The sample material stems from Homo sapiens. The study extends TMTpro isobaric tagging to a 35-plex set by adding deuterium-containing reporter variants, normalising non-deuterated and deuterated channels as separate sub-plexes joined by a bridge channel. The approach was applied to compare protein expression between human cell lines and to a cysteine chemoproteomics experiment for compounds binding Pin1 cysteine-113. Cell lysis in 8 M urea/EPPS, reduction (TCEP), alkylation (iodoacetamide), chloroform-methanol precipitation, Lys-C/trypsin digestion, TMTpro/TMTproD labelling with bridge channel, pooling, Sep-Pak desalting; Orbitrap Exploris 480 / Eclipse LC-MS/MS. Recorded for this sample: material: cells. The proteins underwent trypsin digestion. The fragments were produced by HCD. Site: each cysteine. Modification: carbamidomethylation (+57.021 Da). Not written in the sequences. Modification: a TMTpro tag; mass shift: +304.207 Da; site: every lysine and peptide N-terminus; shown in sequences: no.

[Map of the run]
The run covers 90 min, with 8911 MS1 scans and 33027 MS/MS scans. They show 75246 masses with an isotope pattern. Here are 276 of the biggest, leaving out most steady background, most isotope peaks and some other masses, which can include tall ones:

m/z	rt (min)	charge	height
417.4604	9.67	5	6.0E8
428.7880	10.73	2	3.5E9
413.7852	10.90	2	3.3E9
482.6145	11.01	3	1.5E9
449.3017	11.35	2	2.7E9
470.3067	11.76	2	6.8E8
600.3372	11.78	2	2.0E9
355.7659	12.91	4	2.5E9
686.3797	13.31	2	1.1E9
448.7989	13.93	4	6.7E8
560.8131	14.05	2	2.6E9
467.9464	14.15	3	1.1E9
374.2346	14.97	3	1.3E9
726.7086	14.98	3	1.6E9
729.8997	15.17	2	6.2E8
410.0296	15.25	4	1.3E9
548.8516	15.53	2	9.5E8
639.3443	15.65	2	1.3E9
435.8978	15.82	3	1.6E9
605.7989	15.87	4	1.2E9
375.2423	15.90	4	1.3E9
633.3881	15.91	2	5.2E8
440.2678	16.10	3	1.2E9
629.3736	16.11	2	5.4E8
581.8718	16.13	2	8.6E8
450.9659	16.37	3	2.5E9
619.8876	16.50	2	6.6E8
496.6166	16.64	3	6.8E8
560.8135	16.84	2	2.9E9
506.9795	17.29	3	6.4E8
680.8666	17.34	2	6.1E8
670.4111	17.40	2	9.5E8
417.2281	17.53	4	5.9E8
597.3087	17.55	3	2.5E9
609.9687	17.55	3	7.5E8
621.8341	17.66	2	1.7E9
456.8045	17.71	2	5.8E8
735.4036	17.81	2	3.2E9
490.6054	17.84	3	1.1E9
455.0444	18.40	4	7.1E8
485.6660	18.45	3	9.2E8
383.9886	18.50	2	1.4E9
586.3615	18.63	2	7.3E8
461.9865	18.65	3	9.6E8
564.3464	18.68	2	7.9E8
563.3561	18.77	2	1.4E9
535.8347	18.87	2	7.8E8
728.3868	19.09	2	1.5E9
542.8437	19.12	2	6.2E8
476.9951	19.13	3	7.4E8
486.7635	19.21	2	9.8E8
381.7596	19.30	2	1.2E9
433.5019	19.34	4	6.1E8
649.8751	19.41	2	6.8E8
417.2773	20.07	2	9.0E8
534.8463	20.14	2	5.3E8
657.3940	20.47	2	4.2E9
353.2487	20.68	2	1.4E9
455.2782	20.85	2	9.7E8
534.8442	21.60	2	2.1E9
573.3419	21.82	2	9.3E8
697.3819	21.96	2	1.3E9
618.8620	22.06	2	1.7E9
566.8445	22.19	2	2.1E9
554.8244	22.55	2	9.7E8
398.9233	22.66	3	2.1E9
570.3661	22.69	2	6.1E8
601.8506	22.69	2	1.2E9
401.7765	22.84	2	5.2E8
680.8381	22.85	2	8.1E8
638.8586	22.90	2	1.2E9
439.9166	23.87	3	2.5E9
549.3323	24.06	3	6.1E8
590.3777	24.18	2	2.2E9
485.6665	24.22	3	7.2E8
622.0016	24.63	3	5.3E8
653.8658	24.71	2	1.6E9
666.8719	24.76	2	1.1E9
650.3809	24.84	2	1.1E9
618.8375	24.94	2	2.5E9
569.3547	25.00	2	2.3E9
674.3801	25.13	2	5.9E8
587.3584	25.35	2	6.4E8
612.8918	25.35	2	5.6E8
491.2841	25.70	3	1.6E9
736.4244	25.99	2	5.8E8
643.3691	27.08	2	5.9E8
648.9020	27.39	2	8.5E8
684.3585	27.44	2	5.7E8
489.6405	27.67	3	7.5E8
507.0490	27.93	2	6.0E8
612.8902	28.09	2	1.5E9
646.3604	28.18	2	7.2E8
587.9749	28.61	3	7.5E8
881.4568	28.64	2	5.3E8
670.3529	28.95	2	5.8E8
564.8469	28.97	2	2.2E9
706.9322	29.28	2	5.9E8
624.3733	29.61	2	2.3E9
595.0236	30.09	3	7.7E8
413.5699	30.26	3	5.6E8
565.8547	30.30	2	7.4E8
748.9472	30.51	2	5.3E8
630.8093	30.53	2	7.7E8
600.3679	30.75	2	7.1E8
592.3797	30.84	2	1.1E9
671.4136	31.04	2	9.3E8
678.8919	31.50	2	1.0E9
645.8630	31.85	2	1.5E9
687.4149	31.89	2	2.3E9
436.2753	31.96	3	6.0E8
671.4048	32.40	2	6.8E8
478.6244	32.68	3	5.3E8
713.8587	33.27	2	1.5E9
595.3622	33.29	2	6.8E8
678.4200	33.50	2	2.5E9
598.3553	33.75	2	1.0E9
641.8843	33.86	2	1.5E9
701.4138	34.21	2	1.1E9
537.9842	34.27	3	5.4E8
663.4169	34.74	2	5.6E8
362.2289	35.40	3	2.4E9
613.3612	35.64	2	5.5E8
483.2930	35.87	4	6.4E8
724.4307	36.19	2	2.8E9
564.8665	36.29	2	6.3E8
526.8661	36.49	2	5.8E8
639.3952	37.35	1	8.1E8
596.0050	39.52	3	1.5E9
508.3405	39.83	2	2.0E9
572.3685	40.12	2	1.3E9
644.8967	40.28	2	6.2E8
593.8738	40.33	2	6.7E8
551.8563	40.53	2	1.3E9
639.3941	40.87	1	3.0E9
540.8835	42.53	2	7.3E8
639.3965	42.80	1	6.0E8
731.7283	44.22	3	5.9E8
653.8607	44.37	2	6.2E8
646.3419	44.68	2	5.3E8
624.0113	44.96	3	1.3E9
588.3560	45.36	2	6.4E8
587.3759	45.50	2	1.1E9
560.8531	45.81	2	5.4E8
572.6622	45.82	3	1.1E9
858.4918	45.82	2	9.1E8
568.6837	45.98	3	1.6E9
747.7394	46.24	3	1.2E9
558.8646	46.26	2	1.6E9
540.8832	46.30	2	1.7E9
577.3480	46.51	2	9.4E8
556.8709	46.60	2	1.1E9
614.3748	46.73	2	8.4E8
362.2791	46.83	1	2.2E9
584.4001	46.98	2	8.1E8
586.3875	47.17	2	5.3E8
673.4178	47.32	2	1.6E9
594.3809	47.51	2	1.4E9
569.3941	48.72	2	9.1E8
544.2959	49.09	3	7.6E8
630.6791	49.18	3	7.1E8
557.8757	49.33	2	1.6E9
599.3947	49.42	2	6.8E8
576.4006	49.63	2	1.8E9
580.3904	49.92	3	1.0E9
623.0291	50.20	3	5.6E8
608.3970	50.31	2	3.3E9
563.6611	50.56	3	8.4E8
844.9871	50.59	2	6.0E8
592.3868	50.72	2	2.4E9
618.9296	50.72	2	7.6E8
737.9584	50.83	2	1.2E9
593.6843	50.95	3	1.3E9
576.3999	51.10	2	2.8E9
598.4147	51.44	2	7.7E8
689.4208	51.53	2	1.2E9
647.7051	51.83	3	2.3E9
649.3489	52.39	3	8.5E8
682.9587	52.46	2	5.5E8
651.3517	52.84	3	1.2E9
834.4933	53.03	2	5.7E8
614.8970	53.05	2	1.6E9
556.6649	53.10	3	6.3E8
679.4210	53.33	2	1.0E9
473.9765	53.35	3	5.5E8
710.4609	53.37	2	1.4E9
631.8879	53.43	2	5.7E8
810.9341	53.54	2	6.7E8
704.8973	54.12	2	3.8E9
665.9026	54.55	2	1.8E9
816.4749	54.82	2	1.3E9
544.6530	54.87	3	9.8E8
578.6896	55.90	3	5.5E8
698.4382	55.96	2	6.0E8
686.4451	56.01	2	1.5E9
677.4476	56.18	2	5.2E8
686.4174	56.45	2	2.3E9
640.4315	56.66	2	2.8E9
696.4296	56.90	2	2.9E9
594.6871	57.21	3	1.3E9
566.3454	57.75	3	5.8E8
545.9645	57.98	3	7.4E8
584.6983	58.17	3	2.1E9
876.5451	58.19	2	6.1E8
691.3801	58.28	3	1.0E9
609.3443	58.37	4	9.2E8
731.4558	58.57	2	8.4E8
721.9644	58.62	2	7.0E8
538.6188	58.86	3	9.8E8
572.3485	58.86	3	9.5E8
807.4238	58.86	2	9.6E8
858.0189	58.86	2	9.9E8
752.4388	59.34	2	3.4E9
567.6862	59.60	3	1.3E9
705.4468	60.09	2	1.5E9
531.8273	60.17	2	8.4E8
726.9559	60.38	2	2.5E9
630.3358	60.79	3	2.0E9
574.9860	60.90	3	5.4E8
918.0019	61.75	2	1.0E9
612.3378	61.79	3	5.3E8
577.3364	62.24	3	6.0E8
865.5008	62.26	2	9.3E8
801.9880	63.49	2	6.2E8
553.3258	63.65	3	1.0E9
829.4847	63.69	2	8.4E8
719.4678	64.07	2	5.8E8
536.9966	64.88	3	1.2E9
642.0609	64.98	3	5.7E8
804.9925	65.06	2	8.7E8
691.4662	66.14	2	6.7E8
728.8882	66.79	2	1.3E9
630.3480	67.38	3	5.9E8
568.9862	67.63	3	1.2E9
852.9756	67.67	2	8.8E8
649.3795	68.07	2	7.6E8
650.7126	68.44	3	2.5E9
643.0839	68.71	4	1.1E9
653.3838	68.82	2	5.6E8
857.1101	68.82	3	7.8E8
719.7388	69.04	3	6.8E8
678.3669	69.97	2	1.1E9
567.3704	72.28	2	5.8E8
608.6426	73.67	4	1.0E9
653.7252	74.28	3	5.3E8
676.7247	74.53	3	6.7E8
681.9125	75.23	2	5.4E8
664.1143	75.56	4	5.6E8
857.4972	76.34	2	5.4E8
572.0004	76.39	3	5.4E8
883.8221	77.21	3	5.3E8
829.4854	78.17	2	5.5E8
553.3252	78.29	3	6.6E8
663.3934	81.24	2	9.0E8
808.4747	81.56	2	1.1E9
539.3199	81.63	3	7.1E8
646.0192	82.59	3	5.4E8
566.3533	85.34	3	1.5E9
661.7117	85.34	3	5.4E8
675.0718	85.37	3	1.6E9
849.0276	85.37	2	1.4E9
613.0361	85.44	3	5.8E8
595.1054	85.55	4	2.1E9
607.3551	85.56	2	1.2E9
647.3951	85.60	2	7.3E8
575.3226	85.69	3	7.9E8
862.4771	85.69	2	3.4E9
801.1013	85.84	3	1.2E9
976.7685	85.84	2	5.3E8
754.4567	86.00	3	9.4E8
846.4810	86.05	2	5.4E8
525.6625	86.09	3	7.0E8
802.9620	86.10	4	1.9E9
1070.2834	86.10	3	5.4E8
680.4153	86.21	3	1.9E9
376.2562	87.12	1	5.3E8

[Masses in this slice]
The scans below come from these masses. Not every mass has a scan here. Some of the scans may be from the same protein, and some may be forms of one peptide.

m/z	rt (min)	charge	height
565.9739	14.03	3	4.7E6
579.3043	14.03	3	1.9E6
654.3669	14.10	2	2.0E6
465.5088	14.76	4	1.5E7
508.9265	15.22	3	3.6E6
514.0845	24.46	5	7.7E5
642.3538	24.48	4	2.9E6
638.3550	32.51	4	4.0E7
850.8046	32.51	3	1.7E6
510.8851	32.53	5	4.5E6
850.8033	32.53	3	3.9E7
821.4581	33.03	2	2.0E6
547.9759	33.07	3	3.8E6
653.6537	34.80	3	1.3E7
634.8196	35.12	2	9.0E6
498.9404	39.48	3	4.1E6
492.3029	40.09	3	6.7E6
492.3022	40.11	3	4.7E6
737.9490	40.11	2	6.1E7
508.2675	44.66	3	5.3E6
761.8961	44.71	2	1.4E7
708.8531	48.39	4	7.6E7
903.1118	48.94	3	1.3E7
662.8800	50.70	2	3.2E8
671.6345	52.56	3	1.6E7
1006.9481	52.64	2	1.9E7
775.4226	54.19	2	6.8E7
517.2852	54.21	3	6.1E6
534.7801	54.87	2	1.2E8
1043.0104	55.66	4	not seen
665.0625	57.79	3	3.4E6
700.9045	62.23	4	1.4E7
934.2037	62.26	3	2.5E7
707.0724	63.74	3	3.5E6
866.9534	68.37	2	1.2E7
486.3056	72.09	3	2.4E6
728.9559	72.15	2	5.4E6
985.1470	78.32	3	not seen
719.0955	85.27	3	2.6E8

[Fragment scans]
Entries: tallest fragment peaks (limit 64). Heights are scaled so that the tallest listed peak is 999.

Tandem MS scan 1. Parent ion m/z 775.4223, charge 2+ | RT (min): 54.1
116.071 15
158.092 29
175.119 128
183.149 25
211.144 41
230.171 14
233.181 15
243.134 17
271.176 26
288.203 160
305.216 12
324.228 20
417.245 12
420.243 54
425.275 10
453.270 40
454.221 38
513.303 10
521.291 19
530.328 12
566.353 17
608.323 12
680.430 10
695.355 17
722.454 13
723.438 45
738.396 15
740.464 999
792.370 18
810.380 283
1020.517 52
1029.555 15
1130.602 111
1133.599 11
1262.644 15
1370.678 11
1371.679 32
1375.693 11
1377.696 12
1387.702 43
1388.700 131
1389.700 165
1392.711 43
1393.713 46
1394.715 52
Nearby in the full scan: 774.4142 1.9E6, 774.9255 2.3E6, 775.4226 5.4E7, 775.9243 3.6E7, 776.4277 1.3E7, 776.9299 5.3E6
Proposed sequence: DTSSDPLLELR - 99%
Protein: WD repeat-containing protein 74 (WDR74, Q6RFH5)
Matched peaks:
158.092	y1-NH3
175.119	y1
183.149	int PL-CO
211.144	int PL
243.134	int LE
271.176	y2-NH3
288.203	y2
305.216	whole tag
324.228	int PLL
417.245	y3
420.243	b1
453.270	int PLLE
513.303	y4-NH3
521.291	b2
530.328	y4
566.353	int PLLEL
608.323	b3
695.355	b4
722.454	y6-H2O
723.438	y6-NH3
740.464	y6
792.370	b5-H2O
810.380	b5
1020.517	b7
1029.555	y9
1130.602	y10
1133.599	b8
1262.644	b9

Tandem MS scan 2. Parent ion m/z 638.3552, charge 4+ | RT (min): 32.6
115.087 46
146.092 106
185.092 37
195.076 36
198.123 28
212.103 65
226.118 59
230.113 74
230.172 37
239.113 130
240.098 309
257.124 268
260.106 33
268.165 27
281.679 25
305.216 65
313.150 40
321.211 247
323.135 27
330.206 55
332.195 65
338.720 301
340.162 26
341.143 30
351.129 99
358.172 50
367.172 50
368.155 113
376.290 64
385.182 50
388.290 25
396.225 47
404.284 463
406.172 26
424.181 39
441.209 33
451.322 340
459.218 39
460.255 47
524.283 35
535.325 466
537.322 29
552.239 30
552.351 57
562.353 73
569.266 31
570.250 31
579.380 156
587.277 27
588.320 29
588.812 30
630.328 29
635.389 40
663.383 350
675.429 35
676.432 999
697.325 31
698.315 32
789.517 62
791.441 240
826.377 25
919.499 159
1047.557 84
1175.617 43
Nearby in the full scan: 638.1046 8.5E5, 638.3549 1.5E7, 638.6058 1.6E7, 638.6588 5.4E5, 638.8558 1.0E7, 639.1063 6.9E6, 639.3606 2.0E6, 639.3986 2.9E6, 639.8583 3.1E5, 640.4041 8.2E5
Proposed sequence: VMQQQQQTTQQQLPQK - 99%
Protein: Splicing factor 3A subunit 1 (SF3A1, Q15459)
Matched peaks:
198.123	int PQ-CO
212.103	int QT-H2O
226.118	int PQ
230.113	int QT
257.124	int QQ
260.106	int MQ
281.679	y2-NH3^2+
305.216	whole tag
330.206	y3-NH3^2+
338.720	y3^2+
340.162	int QQT-H2O
358.172	int QQT
376.290	a1
385.182	int QQQ
404.284	b1
451.322	y1
459.218	int QQTT
535.325	b2
562.353	y2-NH3
579.380	y2
635.389	a3
663.383	b3
676.432	y3
789.517	y4
791.441	b4
919.499	b5
1047.557	b6
1175.617	b7

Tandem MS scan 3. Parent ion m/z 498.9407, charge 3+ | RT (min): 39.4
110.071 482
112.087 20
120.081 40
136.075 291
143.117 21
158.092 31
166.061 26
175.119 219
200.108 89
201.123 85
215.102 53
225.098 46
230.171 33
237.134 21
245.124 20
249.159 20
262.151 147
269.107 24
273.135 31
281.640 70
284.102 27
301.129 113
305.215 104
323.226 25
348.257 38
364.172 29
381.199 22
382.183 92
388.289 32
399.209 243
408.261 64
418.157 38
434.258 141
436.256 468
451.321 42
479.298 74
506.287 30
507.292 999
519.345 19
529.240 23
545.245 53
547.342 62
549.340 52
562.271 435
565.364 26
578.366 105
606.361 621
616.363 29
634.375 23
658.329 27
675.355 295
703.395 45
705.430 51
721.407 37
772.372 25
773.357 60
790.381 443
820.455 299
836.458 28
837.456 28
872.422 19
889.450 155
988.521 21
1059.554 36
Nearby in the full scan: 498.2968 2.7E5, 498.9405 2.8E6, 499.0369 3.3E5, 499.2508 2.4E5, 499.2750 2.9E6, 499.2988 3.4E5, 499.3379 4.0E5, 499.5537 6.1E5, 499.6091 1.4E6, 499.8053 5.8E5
Proposed sequence: MAVVDIYHSR - 99%
Protein: Transcriptional adapter 2-alpha (TADA2A, O75478)
Matched peaks:
110.071	imm. H
112.087	imm. R-NH3
136.075	imm. Y
158.092	y1-NH3
175.119	y1
200.108	y3^2+
215.102	int VD
225.098	int HS
245.124	y2-NH3
262.151	y2
273.135	int YH-CO
281.640	y4^2+
301.129	int YH
305.215	whole tag
381.199	y3-H2O
382.183	y3-NH3
399.209	y3
408.261	a1
436.256	b1
479.298	a2
507.292	b2
529.240	int DIYH
545.245	y4-NH3
562.271	y4
578.366	a3
606.361	b3
658.329	y5-NH3
675.355	y5
705.430	b4
772.372	y6-H2O
773.357	y6-NH3
790.381	y6
820.455	b5
872.422	y7-NH3
889.450	y7
988.521	y8
1059.554	y9

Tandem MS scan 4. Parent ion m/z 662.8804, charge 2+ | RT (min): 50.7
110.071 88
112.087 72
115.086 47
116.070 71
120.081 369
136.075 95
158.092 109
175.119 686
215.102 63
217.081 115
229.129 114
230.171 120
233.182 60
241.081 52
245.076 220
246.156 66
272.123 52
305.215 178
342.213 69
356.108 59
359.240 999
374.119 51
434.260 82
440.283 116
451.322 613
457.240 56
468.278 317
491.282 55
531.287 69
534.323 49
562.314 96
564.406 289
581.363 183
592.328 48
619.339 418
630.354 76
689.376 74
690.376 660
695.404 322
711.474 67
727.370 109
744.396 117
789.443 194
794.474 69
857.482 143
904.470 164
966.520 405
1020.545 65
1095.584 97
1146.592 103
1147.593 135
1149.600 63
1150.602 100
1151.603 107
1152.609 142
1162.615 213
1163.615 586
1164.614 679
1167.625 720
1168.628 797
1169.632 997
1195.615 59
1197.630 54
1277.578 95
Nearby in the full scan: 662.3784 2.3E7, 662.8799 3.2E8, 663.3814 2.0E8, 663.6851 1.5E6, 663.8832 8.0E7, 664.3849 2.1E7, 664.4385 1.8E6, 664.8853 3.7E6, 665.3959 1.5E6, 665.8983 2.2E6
Proposed sequence: YINVGDLAR - 99%
Protein: Adenylate kinase isoenzyme 6 (AK6, Q9Y3D8)
Matched peaks:
112.087	imm. R-NH3
136.075	imm. Y
158.092	y1-NH3
175.119	y1
229.129	y2-NH3
246.156	y2
272.123	int VGD
305.215	whole tag
342.213	y3-NH3
359.240	y3
440.283	a1
457.240	y4-NH3
468.278	b1
531.287	y5
581.363	b2
630.354	y6
695.404	b3
727.370	y7-NH3
744.396	y7
794.474	b4
857.482	y8
966.520	b6
Likely interfering peptide: EGAGAVDEEDFIK/3 at m/z 663.35, with y1 451.322, b3 562.314, y2 564.406, b4 619.339, b5 690.376, y3 711.474, b6 789.443, b7 904.470, b10 1277.578

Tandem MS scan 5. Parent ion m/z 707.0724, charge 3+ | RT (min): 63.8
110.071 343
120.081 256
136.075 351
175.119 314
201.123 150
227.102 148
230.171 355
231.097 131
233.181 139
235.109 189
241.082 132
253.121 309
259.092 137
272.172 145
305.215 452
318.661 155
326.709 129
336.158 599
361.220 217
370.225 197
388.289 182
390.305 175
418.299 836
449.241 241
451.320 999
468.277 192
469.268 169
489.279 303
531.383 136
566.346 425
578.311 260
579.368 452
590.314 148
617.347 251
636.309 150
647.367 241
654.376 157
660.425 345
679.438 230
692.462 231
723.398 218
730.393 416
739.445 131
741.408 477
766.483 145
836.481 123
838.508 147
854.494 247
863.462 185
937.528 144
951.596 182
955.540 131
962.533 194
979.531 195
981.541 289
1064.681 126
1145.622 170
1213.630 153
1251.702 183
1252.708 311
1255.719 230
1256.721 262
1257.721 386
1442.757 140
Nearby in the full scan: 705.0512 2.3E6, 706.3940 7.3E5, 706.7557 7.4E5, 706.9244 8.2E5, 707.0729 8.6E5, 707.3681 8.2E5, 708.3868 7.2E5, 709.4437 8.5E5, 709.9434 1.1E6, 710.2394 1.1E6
Proposed sequence: LLEPEAPGLCRPPLPR - 90%
Protein: Afadin (AFDN, P55196)
Matched peaks:
175.119	y1
272.172	y2
305.215	whole tag
390.305	a1
418.299	b1
531.383	b2
579.368	y5
617.347	y11^2+
660.425	b3
730.393	y13^2+
1145.622	y10-NH3
1442.757	y13-NH3

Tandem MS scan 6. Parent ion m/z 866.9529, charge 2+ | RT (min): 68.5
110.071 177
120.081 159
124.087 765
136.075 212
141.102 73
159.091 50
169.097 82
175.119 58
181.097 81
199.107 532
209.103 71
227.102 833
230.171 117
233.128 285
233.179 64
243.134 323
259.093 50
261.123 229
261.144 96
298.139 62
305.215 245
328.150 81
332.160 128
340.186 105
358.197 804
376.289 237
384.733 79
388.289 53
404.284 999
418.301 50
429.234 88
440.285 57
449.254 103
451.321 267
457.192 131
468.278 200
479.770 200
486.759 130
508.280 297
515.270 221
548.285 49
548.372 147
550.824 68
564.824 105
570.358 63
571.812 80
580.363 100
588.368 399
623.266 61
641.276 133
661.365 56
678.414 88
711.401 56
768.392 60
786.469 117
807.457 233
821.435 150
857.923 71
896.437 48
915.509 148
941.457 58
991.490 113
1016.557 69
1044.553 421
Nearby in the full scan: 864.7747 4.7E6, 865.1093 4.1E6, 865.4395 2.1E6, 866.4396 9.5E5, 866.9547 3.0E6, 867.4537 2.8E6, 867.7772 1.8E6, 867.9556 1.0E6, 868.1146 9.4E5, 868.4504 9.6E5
Proposed sequence: VPSPTEEPYAPEL - 99%
Protein: Molybdate-anion transporter (MFSD5, Q6N075)
Matched peaks:
136.075	imm. Y
243.134	y2-H2O
261.144	y2
298.139	int APE
305.215	whole tag
328.150	int PTE
332.160	int PYA
340.186	y3-H2O
358.197	y3
376.289	a1
404.284	b1
429.234	y4
457.192	int PTEE
570.358	b3-H2O
588.368	b3
641.276	int PSPTEE
786.469	b5
915.509	b6
1016.557	a7
1044.553	b7

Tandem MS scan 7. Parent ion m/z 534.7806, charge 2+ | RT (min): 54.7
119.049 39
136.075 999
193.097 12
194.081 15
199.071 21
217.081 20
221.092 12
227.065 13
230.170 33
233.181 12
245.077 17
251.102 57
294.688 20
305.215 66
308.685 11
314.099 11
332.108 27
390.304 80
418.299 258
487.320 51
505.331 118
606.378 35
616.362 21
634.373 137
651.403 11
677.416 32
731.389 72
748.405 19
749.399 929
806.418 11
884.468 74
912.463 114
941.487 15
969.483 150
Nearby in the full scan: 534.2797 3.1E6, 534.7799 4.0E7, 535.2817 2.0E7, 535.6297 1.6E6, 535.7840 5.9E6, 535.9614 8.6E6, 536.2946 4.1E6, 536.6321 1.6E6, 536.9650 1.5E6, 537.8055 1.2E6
Proposed sequence: not identified

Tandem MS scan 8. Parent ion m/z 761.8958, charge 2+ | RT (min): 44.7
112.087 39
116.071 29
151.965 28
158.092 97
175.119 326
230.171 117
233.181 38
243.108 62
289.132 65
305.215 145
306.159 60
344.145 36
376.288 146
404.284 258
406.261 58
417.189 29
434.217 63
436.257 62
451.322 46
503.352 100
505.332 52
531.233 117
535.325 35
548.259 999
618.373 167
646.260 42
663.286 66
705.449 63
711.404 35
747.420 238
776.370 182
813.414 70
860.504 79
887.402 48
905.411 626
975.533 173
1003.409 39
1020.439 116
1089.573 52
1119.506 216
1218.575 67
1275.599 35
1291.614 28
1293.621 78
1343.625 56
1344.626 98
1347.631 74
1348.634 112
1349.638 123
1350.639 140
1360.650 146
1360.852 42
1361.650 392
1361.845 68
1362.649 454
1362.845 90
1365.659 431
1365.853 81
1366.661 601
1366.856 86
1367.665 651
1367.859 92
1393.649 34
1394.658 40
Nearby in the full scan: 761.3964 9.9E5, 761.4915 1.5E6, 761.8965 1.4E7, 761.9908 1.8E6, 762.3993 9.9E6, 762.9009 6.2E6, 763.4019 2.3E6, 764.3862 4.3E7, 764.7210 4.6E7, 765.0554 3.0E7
Proposed sequence: VVDELDNQMR - 99%
Protein: Adenylate kinase isoenzyme 6 (AK6, Q9Y3D8)
Matched peaks:
112.087	imm. R-NH3
158.092	y1-NH3
175.119	y1
243.108	int NQ
289.132	y2-NH3
305.215	whole tag
306.159	y2
344.145	int VDE
376.288	a1
404.284	b1
417.189	y3-NH3
434.217	y3
503.352	b2
531.233	y4-NH3
548.259	y4
618.373	b3
646.260	y5-NH3
663.286	y5
747.420	b4
776.370	y6
860.504	b5
887.402	y7-H2O
905.411	y7
975.533	b6
1003.409	y8-NH3
1020.439	y8
1089.573	b7
1119.506	y9

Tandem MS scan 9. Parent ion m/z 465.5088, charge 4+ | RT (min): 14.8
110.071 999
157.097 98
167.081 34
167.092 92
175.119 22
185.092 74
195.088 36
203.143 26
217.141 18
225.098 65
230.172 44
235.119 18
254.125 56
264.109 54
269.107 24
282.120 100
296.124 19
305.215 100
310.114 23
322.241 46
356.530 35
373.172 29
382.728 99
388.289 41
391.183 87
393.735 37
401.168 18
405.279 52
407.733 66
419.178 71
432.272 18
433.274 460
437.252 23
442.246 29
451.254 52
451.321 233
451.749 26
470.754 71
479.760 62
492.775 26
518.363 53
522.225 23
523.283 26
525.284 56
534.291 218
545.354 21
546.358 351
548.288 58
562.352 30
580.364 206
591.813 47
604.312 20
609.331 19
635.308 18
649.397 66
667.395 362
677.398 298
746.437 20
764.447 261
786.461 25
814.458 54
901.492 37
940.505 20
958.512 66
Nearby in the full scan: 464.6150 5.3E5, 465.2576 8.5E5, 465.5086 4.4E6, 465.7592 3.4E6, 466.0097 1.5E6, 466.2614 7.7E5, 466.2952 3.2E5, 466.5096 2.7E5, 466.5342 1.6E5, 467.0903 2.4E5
Proposed sequence: QLMHSGHPSEK - 99%
Protein: Spectrin beta chain, non-erythrocytic 1 (SPTBN1, Q01082)
Matched peaks:
110.071	imm. H
157.097	int PS-CO
167.081	int PS-H2O
167.092	int GH-CO
185.092	int PS
195.088	int GH
225.098	int HS
235.119	int HP
264.109	int HSG-H2O
269.107	int MH
282.120	int HSG
305.215	whole tag
382.728	y4^2+
405.279	a1
407.733	b4^2+
419.178	int HSGH
433.274	b1
442.246	b5-H2O^2+
451.254	b5^2+
451.321	y1
470.754	b6-H2O^2+
479.760	b6^2+
518.363	a2
523.283	y7^2+
546.358	b2
548.288	b7^2+
562.352	y2-H2O
580.364	y2
591.813	y8^2+
667.395	y3
677.398	b3
746.437	y4-H2O
764.447	y4
786.461	a4
814.458	b4
901.492	b5
940.505	b6-H2O
958.512	b6

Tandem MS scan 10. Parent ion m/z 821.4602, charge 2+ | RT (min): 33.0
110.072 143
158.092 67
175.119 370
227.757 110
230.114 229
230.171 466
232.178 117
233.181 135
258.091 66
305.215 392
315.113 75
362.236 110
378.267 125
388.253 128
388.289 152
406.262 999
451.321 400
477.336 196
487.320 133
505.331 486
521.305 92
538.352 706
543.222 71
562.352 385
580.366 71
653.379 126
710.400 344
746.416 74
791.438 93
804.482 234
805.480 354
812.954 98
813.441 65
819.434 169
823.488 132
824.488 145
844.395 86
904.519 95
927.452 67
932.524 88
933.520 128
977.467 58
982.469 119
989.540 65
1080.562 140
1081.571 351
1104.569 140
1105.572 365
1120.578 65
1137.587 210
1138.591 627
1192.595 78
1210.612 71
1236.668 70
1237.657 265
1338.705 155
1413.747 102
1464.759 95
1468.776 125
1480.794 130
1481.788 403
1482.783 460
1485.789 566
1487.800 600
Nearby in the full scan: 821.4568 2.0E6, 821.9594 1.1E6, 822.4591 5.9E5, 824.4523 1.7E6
Proposed sequence: TVGPCLGDSK - 99%
Protein: Telomere-associated protein RIF1 (RIF1, Q5UIP0)
Matched peaks:
305.215	whole tag
315.113	int GPC
378.267	a1
406.262	b1
451.321	y1
477.336	a2
487.320	b2-H2O
505.331	b2
538.352	y2
543.222	int PCLGD
562.352	b3
653.379	y3
710.400	y4
791.438	a5
805.480	y5-H2O
812.954	precursor-NH3^2+
819.434	b5
823.488	y5
904.519	a6
932.524	b6
989.540	b7
1080.562	y7
1104.569	b8
1137.587	y8
1236.668	y9

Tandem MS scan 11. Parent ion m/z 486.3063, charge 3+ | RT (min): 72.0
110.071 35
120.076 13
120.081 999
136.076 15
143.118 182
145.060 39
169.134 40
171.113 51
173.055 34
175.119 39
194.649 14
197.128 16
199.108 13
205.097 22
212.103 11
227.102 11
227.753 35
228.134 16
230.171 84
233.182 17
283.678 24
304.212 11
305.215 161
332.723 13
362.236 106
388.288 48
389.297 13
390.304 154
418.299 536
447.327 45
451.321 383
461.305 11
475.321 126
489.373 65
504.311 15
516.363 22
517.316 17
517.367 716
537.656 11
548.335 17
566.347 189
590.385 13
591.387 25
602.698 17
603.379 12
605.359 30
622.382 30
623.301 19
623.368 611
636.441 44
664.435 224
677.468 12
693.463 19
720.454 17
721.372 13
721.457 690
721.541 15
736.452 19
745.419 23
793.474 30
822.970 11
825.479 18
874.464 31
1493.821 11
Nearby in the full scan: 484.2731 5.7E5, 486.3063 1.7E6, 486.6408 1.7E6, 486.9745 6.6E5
Proposed sequence: LVFGIGDK - 99%
Protein: DNA helicase B (HELB, Q8NG08)
Matched peaks:
120.081	imm. F
143.118	int GI-CO
145.060	int GD-CO
171.113	int GI
173.055	int GD
205.097	int FG
228.134	int GIG
283.678	y2^2+
305.215	whole tag
390.304	a1
418.299	b1
451.321	y1
489.373	a2
517.367	b2
548.335	y2-H2O
566.347	y2
605.359	y3-H2O
623.368	y3
636.441	a3
664.435	b3
693.463	a4
721.457	b4
736.452	y4
793.474	y5

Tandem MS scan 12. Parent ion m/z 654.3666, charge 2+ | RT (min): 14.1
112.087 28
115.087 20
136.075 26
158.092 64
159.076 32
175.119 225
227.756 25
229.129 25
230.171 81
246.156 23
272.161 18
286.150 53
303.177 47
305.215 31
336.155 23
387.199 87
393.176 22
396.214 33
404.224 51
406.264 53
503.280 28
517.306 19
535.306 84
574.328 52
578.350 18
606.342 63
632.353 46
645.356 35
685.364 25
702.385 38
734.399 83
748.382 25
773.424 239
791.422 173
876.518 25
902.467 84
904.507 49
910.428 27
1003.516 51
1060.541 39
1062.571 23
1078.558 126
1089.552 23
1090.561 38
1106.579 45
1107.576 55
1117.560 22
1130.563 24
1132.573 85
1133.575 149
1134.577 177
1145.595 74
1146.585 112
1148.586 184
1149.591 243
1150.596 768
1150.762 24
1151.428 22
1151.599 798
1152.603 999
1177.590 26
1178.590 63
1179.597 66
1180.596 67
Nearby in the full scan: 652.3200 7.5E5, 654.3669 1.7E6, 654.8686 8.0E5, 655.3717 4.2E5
Proposed sequence: TEAQGITGAR - 99%
Protein: G-protein coupled receptor-associated sorting protein 2 (GPRASP2, Q96D09)
Matched peaks:
112.087	imm. R-NH3
158.092	y1-NH3
175.119	y1
229.129	y2-NH3
246.156	y2
272.161	int GIT
286.150	y3-NH3
303.177	y3
305.215	whole tag
387.199	y4-NH3
404.224	y4
406.264	b1
517.306	y5
535.306	b2
574.328	y6
578.350	a3
606.342	b3
645.356	precursor-H2O^2+
685.364	y7-NH3
702.385	y7
734.399	b4
773.424	y8
791.422	b5
902.467	y9
904.507	b6
1062.571	b8

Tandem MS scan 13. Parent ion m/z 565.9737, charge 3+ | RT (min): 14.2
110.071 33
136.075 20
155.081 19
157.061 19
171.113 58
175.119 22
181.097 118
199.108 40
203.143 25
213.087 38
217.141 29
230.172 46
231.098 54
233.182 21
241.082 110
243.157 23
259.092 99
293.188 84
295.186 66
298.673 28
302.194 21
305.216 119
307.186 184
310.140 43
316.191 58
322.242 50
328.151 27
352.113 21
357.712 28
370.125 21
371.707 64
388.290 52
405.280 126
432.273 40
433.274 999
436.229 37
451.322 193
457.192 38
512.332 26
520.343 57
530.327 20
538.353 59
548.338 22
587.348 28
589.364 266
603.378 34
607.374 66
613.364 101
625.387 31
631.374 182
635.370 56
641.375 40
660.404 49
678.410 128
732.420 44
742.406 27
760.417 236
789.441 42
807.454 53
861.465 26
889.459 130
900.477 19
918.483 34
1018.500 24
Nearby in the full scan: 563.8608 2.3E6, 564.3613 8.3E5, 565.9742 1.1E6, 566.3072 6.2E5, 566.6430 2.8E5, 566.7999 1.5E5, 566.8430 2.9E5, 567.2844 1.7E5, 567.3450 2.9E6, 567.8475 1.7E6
Proposed sequence: not identified

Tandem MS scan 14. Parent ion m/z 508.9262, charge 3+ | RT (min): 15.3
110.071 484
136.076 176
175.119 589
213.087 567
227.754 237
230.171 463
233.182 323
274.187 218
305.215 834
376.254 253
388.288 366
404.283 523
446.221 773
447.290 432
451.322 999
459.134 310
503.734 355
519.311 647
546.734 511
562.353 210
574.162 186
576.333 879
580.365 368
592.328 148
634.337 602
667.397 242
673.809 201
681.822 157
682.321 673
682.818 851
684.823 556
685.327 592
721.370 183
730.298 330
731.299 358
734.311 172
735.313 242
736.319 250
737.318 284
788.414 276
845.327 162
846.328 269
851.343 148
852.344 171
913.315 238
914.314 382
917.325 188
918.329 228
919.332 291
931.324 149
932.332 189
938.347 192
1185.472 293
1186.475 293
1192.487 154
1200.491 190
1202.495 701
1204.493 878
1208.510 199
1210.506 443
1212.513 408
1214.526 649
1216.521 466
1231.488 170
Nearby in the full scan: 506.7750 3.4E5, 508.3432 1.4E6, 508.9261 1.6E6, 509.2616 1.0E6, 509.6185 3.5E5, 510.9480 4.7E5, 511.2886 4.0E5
Proposed sequence: no peptide assigned

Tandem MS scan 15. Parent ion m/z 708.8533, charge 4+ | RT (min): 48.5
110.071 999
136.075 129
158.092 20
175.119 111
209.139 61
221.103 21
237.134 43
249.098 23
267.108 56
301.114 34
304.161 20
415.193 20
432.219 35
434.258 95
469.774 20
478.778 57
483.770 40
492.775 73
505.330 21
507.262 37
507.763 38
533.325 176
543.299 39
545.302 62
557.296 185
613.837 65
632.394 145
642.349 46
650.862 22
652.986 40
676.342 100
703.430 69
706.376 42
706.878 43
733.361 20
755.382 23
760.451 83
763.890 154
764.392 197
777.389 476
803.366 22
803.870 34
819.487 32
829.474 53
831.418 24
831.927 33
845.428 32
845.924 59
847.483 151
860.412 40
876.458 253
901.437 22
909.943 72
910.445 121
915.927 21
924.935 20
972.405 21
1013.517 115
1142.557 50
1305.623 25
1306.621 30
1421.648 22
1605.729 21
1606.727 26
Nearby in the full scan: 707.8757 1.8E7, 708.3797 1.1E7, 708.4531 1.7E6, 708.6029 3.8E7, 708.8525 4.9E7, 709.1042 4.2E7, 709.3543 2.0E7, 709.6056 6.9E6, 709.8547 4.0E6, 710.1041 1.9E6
Proposed sequence: EVVAGSHELGQDYEHVTMLQER via the M+1 peak - 90%
Protein: Spectrin beta chain, non-erythrocytic 1 (SPTBN1, Q01082)
Matched peaks:
110.071	imm. H
136.075	imm. Y
158.092	y1-NH3
175.119	y1
209.139	int HV-CO
237.134	int HV
249.098	int HE-H2O
267.108	int HE
301.114	int GQD
304.161	y2
415.193	y3-NH3
432.219	y3
434.258	b1
483.770	b7-H2O^2+
492.775	b7^2+
505.330	a2
507.262	y8^2+
507.763	y8^2+ isotope
533.325	b2
545.302	y4
557.296	b8^2+
613.837	b9^2+
632.394	b3
642.349	b10^2+
676.342	y5
703.430	b4
706.376	b11^2+
706.878	b11^2+ isotope
755.382	b12-NH3^2+
760.451	b5
763.890	b12^2+
764.392	b12^2+ isotope
777.389	y6
803.366	y13^2+
803.870	y13^2+ isotope
819.487	a6
829.474	b6-H2O
845.428	b13^2+
845.924	b13^2+ isotope
847.483	b6
876.458	y7
901.437	b14-NH3^2+
909.943	b14^2+
910.445	b14^2+ isotope
915.927	y15-NH3^2+
1013.517	y8
1142.557	y9
1305.623	y10
1306.621	y10 isotope
1605.729	y13
1606.727	y13 isotope

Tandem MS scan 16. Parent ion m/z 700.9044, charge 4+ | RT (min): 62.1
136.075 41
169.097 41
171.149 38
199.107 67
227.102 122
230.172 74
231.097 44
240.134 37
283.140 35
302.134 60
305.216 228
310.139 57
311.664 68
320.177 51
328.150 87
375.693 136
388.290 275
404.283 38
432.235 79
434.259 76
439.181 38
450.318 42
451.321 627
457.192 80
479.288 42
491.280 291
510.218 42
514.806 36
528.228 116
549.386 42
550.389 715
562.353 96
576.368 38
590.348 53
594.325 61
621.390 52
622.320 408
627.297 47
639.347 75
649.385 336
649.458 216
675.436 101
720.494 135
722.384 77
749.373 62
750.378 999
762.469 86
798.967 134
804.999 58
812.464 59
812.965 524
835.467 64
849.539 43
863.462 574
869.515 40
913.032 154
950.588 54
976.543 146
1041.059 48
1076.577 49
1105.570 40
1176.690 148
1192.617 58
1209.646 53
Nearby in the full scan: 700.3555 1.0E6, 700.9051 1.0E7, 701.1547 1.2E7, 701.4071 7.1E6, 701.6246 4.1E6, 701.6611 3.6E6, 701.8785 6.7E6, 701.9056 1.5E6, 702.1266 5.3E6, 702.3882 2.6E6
Proposed sequence: EGMQLISEKPETEAVVK - 99%
Protein: Spectrin beta chain, non-erythrocytic 1 (SPTBN1, Q01082)
Matched peaks:
199.107	int PE-CO
227.102	int PE
231.097	int ET
302.134	int TEA
305.216	whole tag
310.139	int PET-H2O
328.150	int PET
434.259	b1
451.321	y1
457.192	int PETE
491.280	b2
528.228	int PETEA
550.389	y2
562.353	int EK
594.325	a3
622.320	b3
627.297	int PETEAV
649.385	int SEK
649.458	y3
720.494	y4
722.384	a4
750.378	b4
762.469	int ISEK
804.999	y9^2+
812.965	b9^2+
835.467	a5
849.539	y5
863.462	b5
869.515	y10^2+
913.032	y11^2+
950.588	y6
976.543	b6
1041.059	b13^2+
1076.577	b14^2+
1176.690	y8
1192.617	b8

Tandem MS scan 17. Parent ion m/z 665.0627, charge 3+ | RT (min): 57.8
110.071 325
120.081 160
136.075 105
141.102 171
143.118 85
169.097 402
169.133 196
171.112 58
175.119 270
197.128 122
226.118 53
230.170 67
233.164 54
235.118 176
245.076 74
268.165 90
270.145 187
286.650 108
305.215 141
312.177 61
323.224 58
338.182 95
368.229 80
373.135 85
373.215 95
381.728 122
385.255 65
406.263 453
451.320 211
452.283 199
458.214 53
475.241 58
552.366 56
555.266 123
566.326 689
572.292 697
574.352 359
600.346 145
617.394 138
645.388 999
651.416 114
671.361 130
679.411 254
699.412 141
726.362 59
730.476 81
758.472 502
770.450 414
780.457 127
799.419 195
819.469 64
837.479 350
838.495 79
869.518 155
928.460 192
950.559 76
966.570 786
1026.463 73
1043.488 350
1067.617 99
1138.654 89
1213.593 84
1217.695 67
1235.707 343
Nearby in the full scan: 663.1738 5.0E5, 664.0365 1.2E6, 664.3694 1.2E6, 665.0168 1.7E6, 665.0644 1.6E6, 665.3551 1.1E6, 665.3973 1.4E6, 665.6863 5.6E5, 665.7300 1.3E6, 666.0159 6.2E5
Proposed sequence: TPAAIPATPVAVSQPIR - 99%
Protein: Afadin (AFDN, P55196)
Matched peaks:
175.119	y1
268.165	int PVA
270.145	int PAT
305.215	whole tag
368.229	y3-NH3
385.255	y3
406.263	b1
574.352	b3
600.346	y5
617.394	a4
645.388	b4
699.412	y6
730.476	a5
758.472	b5
770.450	y7
869.518	y8
966.570	y9
1067.617	y10
1138.654	y11
1217.695	y12-H2O
1235.707	y12

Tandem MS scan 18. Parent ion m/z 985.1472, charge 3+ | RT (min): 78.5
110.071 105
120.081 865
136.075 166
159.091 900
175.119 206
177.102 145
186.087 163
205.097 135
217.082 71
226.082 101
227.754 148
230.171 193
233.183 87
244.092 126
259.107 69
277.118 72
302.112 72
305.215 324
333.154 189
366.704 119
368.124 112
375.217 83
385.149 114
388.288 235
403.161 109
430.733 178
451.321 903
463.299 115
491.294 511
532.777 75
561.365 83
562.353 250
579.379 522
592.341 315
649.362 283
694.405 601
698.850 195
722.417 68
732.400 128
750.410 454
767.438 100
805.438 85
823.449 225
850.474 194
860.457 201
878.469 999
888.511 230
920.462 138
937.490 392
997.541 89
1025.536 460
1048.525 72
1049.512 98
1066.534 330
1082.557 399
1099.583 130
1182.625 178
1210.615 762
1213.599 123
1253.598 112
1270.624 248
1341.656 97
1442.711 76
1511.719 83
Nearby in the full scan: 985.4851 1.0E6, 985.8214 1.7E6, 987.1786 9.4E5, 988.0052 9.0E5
Proposed sequence: WTGTQFGQWDTAGFENEDQK - 99%
Protein: Lysine-rich nucleolar protein 1 (KNOP1, Q1ED39)
Matched peaks:
120.081	imm. F
159.091	imm. W
177.102	int FG-CO
186.087	int GQ
205.097	int FG
217.082	int DT
226.082	int EN-H2O
244.092	int EN
259.107	int FE-H2O
277.118	int FE
302.112	int WD
305.215	whole tag
333.154	int QFG
385.149	int WDT-H2O
403.161	int WDT
451.321	y1
463.299	a1
491.294	b1
561.365	y2-H2O
562.353	y2-NH3
579.379	y2
592.341	b2
649.362	b3
694.405	y3
722.417	a4
732.400	b4-H2O
750.410	b4
805.438	y4-H2O
823.449	y4
850.474	a5
860.457	b5-H2O
878.469	b5
920.462	y5-NH3
937.490	y5
997.541	a6
1025.536	b6
1048.525	y6-H2O
1049.512	y6-NH3
1066.534	y6
1082.557	b7
1182.625	a8
1210.615	b8
1213.599	y7
1253.598	y8-NH3
1270.624	y8
1341.656	y9
1442.711	y10
1511.719	b10

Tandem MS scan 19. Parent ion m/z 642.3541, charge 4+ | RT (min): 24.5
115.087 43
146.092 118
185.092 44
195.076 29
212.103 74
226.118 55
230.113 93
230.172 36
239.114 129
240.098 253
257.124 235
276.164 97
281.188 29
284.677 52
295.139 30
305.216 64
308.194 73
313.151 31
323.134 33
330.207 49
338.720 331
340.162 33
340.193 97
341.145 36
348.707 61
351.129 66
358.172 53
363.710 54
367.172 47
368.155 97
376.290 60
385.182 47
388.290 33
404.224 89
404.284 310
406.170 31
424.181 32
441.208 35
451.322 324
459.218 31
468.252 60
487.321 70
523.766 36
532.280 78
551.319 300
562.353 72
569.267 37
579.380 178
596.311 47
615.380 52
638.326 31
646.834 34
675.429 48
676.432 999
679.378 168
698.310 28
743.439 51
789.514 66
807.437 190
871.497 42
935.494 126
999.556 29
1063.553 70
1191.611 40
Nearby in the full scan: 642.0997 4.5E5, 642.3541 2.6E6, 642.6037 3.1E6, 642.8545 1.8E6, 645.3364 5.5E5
Relative to scan 2, the neutral mass is about 16.00 Da heavier. Shared peaks include scan 2's b1, y1, y2, y3, y3^2+ and y4. Shifted by that mass: scan 2's b2 to 551.319, b3 to 679.378, b4 to 807.437, b5 to 935.494, b6 to 1063.553.
Proposed sequence: VM(ox)QQQQQTTQQQLPQK - 99%
Protein: Splicing factor 3A subunit 1 (SF3A1, Q15459)
Matched peaks:
212.103	int QT-H2O
226.118	int PQ
230.113	int QT
257.124	int QQ
305.216	whole tag
330.207	y3-NH3^2+
338.720	y3^2+
340.162	int QQT-H2O
358.172	int QQT
376.290	a1
385.182	int QQQ
404.284	b1
451.322	y1
459.218	int QQTT
487.321	b2-CH4SO
551.319	b2
562.353	y2-NH3
579.380	y2
615.380	b3-CH4SO
676.432	y3
679.378	b3
743.439	b4-CH4SO
789.514	y4
807.437	b4
871.497	b5-CH4SO
935.494	b5
999.556	b6-CH4SO
1063.553	b6
1191.611	b7

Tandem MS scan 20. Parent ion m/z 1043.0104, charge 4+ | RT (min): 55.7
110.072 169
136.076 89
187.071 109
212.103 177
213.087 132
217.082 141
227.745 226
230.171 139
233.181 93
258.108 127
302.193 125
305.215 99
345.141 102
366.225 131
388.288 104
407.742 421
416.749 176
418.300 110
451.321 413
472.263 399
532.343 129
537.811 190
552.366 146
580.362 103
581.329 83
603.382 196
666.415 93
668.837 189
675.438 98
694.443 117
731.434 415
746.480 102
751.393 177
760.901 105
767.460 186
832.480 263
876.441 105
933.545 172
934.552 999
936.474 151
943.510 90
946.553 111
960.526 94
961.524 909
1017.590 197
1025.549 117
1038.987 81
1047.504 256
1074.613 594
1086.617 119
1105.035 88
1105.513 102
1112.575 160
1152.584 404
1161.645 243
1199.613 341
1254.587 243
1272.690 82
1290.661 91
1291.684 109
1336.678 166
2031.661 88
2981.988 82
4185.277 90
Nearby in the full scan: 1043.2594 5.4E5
Proposed sequence: LNAQTEISEQTAAGELDGGNDVSDLHSSEETNTK - 99%
Protein: Telomere-associated protein RIF1 (RIF1, Q5UIP0)
Matched peaks:
110.072	imm. H
187.071	int GE
217.082	int SE
258.108	int EQ
305.215	whole tag
345.141	int SEQ
418.300	b1
451.321	y1
532.343	b2
552.366	y2
603.382	b3
666.415	y3
668.837	y9^2+
731.434	b4
767.460	y4
832.480	b5
943.510	b6-H2O
961.524	b6
1025.549	y6
1038.987	y17-NH3^2+
1047.504	y17^2+
1074.613	b7
1112.575	y7
1161.645	b8
1199.613	y8
1254.587	y21^2+
1272.690	b9-H2O
1336.678	y9

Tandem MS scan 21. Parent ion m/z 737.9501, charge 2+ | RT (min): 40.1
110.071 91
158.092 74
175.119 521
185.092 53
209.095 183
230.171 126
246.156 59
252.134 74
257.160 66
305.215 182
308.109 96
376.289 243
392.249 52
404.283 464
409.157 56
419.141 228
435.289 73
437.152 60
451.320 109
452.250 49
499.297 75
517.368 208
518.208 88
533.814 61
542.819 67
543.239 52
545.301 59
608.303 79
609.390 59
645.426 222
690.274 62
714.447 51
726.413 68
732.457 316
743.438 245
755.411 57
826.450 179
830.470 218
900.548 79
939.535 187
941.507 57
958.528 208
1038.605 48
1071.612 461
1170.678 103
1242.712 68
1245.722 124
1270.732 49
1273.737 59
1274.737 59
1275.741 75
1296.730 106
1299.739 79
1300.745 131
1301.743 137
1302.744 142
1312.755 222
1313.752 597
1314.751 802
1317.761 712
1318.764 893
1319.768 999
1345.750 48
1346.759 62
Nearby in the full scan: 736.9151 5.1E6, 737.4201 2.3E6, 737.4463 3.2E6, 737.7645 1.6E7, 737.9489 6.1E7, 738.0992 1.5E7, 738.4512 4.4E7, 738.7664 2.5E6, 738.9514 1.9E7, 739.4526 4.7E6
Proposed sequence: VLQSPATTVVR - 99%
Protein: Polyribonucleotide nucleotidyltransferase 1, mitochondrial (PNPT1, Q8TCS8)
Matched peaks:
158.092	y1-NH3
175.119	y1
257.160	y2-NH3
305.215	whole tag
376.289	a1
404.283	b1
517.368	b2
645.426	b3
714.447	b4-H2O
726.413	y7-NH3
732.457	b4
743.438	y7
830.470	y8
900.548	b6
941.507	y9-NH3
958.528	y9
1071.612	y10

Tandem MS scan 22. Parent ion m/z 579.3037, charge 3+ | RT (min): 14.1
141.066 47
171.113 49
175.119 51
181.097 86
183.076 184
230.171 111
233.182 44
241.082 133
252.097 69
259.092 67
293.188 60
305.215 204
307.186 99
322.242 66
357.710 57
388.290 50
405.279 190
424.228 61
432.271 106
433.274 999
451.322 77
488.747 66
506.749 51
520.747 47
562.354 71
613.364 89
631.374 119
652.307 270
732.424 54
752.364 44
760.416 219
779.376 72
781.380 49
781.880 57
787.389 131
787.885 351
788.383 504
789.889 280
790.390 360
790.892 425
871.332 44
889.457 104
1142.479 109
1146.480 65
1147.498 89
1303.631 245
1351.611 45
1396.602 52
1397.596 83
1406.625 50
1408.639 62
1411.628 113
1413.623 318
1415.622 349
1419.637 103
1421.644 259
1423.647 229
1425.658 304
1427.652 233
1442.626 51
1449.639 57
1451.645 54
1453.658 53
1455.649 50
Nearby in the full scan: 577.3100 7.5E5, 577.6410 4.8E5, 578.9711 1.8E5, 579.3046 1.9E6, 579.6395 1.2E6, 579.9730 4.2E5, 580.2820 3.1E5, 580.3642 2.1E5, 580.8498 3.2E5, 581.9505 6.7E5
Proposed sequence: QPTEEEASSK plus a sodium ion in place of a proton (+21.982 Da), site not determined - 90%
Protein: Splicing factor 3A subunit 1 (SF3A1, Q15459)
Matched peaks:
305.215	whole tag
405.279	a1
424.228	y5^2+
433.274	b1
451.322	y1
488.747	y6^2+
613.364	b3-H2O
631.374	b3
732.424	a4
760.416	b4
889.457	b5
1303.631	y9

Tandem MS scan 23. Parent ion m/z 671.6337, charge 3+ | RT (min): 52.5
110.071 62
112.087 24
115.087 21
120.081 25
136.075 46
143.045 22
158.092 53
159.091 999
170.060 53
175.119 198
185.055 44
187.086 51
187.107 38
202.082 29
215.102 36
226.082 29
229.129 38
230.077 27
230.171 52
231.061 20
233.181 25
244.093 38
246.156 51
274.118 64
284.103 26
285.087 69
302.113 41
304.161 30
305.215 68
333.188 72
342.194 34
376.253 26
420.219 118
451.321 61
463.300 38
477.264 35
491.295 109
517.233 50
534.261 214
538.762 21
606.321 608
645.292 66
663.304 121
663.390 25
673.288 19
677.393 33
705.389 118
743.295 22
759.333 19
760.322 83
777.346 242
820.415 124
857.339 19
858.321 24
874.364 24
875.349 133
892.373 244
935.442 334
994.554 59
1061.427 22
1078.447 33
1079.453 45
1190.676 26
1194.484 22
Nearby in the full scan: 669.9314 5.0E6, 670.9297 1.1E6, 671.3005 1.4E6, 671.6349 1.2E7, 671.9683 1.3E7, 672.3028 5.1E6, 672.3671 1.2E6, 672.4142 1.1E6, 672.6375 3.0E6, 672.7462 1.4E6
Proposed sequence: WDVDDWDNENSSAR - 99%
Protein: Spectrin beta chain, non-erythrocytic 1 (SPTBN1, Q01082)
Matched peaks:
112.087	imm. R-NH3
158.092	y1-NH3
159.091	imm. W
175.119	y1
187.107	int DV-CO
202.082	int NS
215.102	int DV
226.082	int NE-H2O
229.129	y2-NH3
230.077	int DN
231.061	int DD
244.093	int NE
246.156	y2
274.118	int DW-CO
302.113	int DW
305.215	whole tag
333.188	y3
420.219	y4
463.300	a1
491.295	b1
517.233	y5-NH3
534.261	y5
606.321	b2
645.292	y6-H2O
663.304	y6
677.393	a3
705.389	b3
759.333	y7-H2O
760.322	y7-NH3
777.346	y7
820.415	b4
874.364	y8-H2O
875.349	y8-NH3
892.373	y8
935.442	b5
1061.427	y9-NH3
1078.447	y9

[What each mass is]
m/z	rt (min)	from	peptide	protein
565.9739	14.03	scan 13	unknown	-
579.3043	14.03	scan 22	QPTEEEASSK + a sodium ion in place of a proton (+21.982 Da) (site open)	SF3A1
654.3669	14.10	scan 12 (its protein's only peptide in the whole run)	TEAQGITGAR	GPRASP2 (rests on one peptide)
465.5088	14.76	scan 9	QLMHSGHPSEK	SPTBN1
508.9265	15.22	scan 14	unknown	-
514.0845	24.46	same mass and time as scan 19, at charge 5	VM(ox)QQQQQTTQQQLPQK	SF3A1
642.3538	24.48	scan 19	VM(ox)QQQQQTTQQQLPQK	SF3A1
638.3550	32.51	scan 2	VMQQQQQTTQQQLPQK	SF3A1
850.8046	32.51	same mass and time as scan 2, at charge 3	VMQQQQQTTQQQLPQK	SF3A1
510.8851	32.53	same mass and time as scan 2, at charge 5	VMQQQQQTTQQQLPQK	SF3A1
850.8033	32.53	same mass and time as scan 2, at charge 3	VMQQQQQTTQQQLPQK	SF3A1
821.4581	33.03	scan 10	TVGPCLGDSK	RIF1
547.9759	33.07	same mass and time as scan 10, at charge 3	TVGPCLGDSK	RIF1
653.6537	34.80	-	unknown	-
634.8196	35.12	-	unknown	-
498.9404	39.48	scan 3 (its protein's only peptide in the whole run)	MAVVDIYHSR	TADA2A (rests on one peptide)
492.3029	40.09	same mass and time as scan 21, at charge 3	VLQSPATTVVR	PNPT1
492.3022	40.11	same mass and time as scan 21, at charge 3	VLQSPATTVVR	PNPT1
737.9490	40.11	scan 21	VLQSPATTVVR	PNPT1
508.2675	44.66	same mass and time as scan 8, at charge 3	VVDELDNQMR	AK6
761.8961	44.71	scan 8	VVDELDNQMR	AK6
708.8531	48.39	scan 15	EVVAGSHELGQDYEHVTMLQER via the M+1 peak	SPTBN1
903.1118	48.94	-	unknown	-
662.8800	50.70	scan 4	YINVGDLAR	AK6
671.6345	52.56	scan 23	WDVDDWDNENSSAR	SPTBN1
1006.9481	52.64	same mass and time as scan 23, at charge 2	WDVDDWDNENSSAR	SPTBN1
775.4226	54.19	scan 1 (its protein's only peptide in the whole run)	DTSSDPLLELR	WDR74 (rests on one peptide)
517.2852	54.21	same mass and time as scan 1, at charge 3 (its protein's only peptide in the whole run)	DTSSDPLLELR	WDR74 (rests on one peptide)
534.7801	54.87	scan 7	unknown	-
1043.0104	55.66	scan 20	LNAQTEISEQTAAGELDGGNDVSDLHSSEETNTK	RIF1
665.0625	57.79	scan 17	TPAAIPATPVAVSQPIR	AFDN
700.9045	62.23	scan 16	EGMQLISEKPETEAVVK	SPTBN1
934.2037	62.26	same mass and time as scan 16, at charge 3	EGMQLISEKPETEAVVK	SPTBN1
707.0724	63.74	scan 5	LLEPEAPGLCRPPLPR	AFDN
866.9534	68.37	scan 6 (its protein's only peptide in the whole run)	VPSPTEEPYAPEL	MFSD5 (rests on one peptide)
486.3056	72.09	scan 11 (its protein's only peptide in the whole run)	LVFGIGDK	HELB (rests on one peptide)
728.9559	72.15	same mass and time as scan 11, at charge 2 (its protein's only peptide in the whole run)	LVFGIGDK	HELB (rests on one peptide)
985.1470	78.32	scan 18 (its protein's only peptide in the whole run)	WTGTQFGQWDTAGFENEDQK	KNOP1 (rests on one peptide)
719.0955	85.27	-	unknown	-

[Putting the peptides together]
- Scans 2, 19 and 22: 2 peptides of Splicing factor 3A subunit 1 (SF3A1, Q15459). These scans cover residues 21-30 and 116-131 of its 793 residues.
- Scans 4 and 8: 2 peptides of Adenylate kinase isoenzyme 6 (AK6, Q9Y3D8). These scans cover residues 31-39 and 61-70 of its 172 residues.
- Scans 5 and 17: 2 peptides of Afadin (AFDN, P55196). These scans cover residues 1345-1361 and 1675-1690 of its 1824 residues.
- Scans 9, 15, 16 and 23: 4 peptides of Spectrin beta chain, non-erythrocytic 1 (SPTBN1, Q01082). These scans cover residues 25-38, 914-924, 1336-1352 and 1718-1739 of its 2364 residues.
- Scans 10 and 20: 2 peptides of Telomere-associated protein RIF1 (RIF1, Q5UIP0). These scans cover residues 1861-1870 and 1984-2017 of its 2472 residues.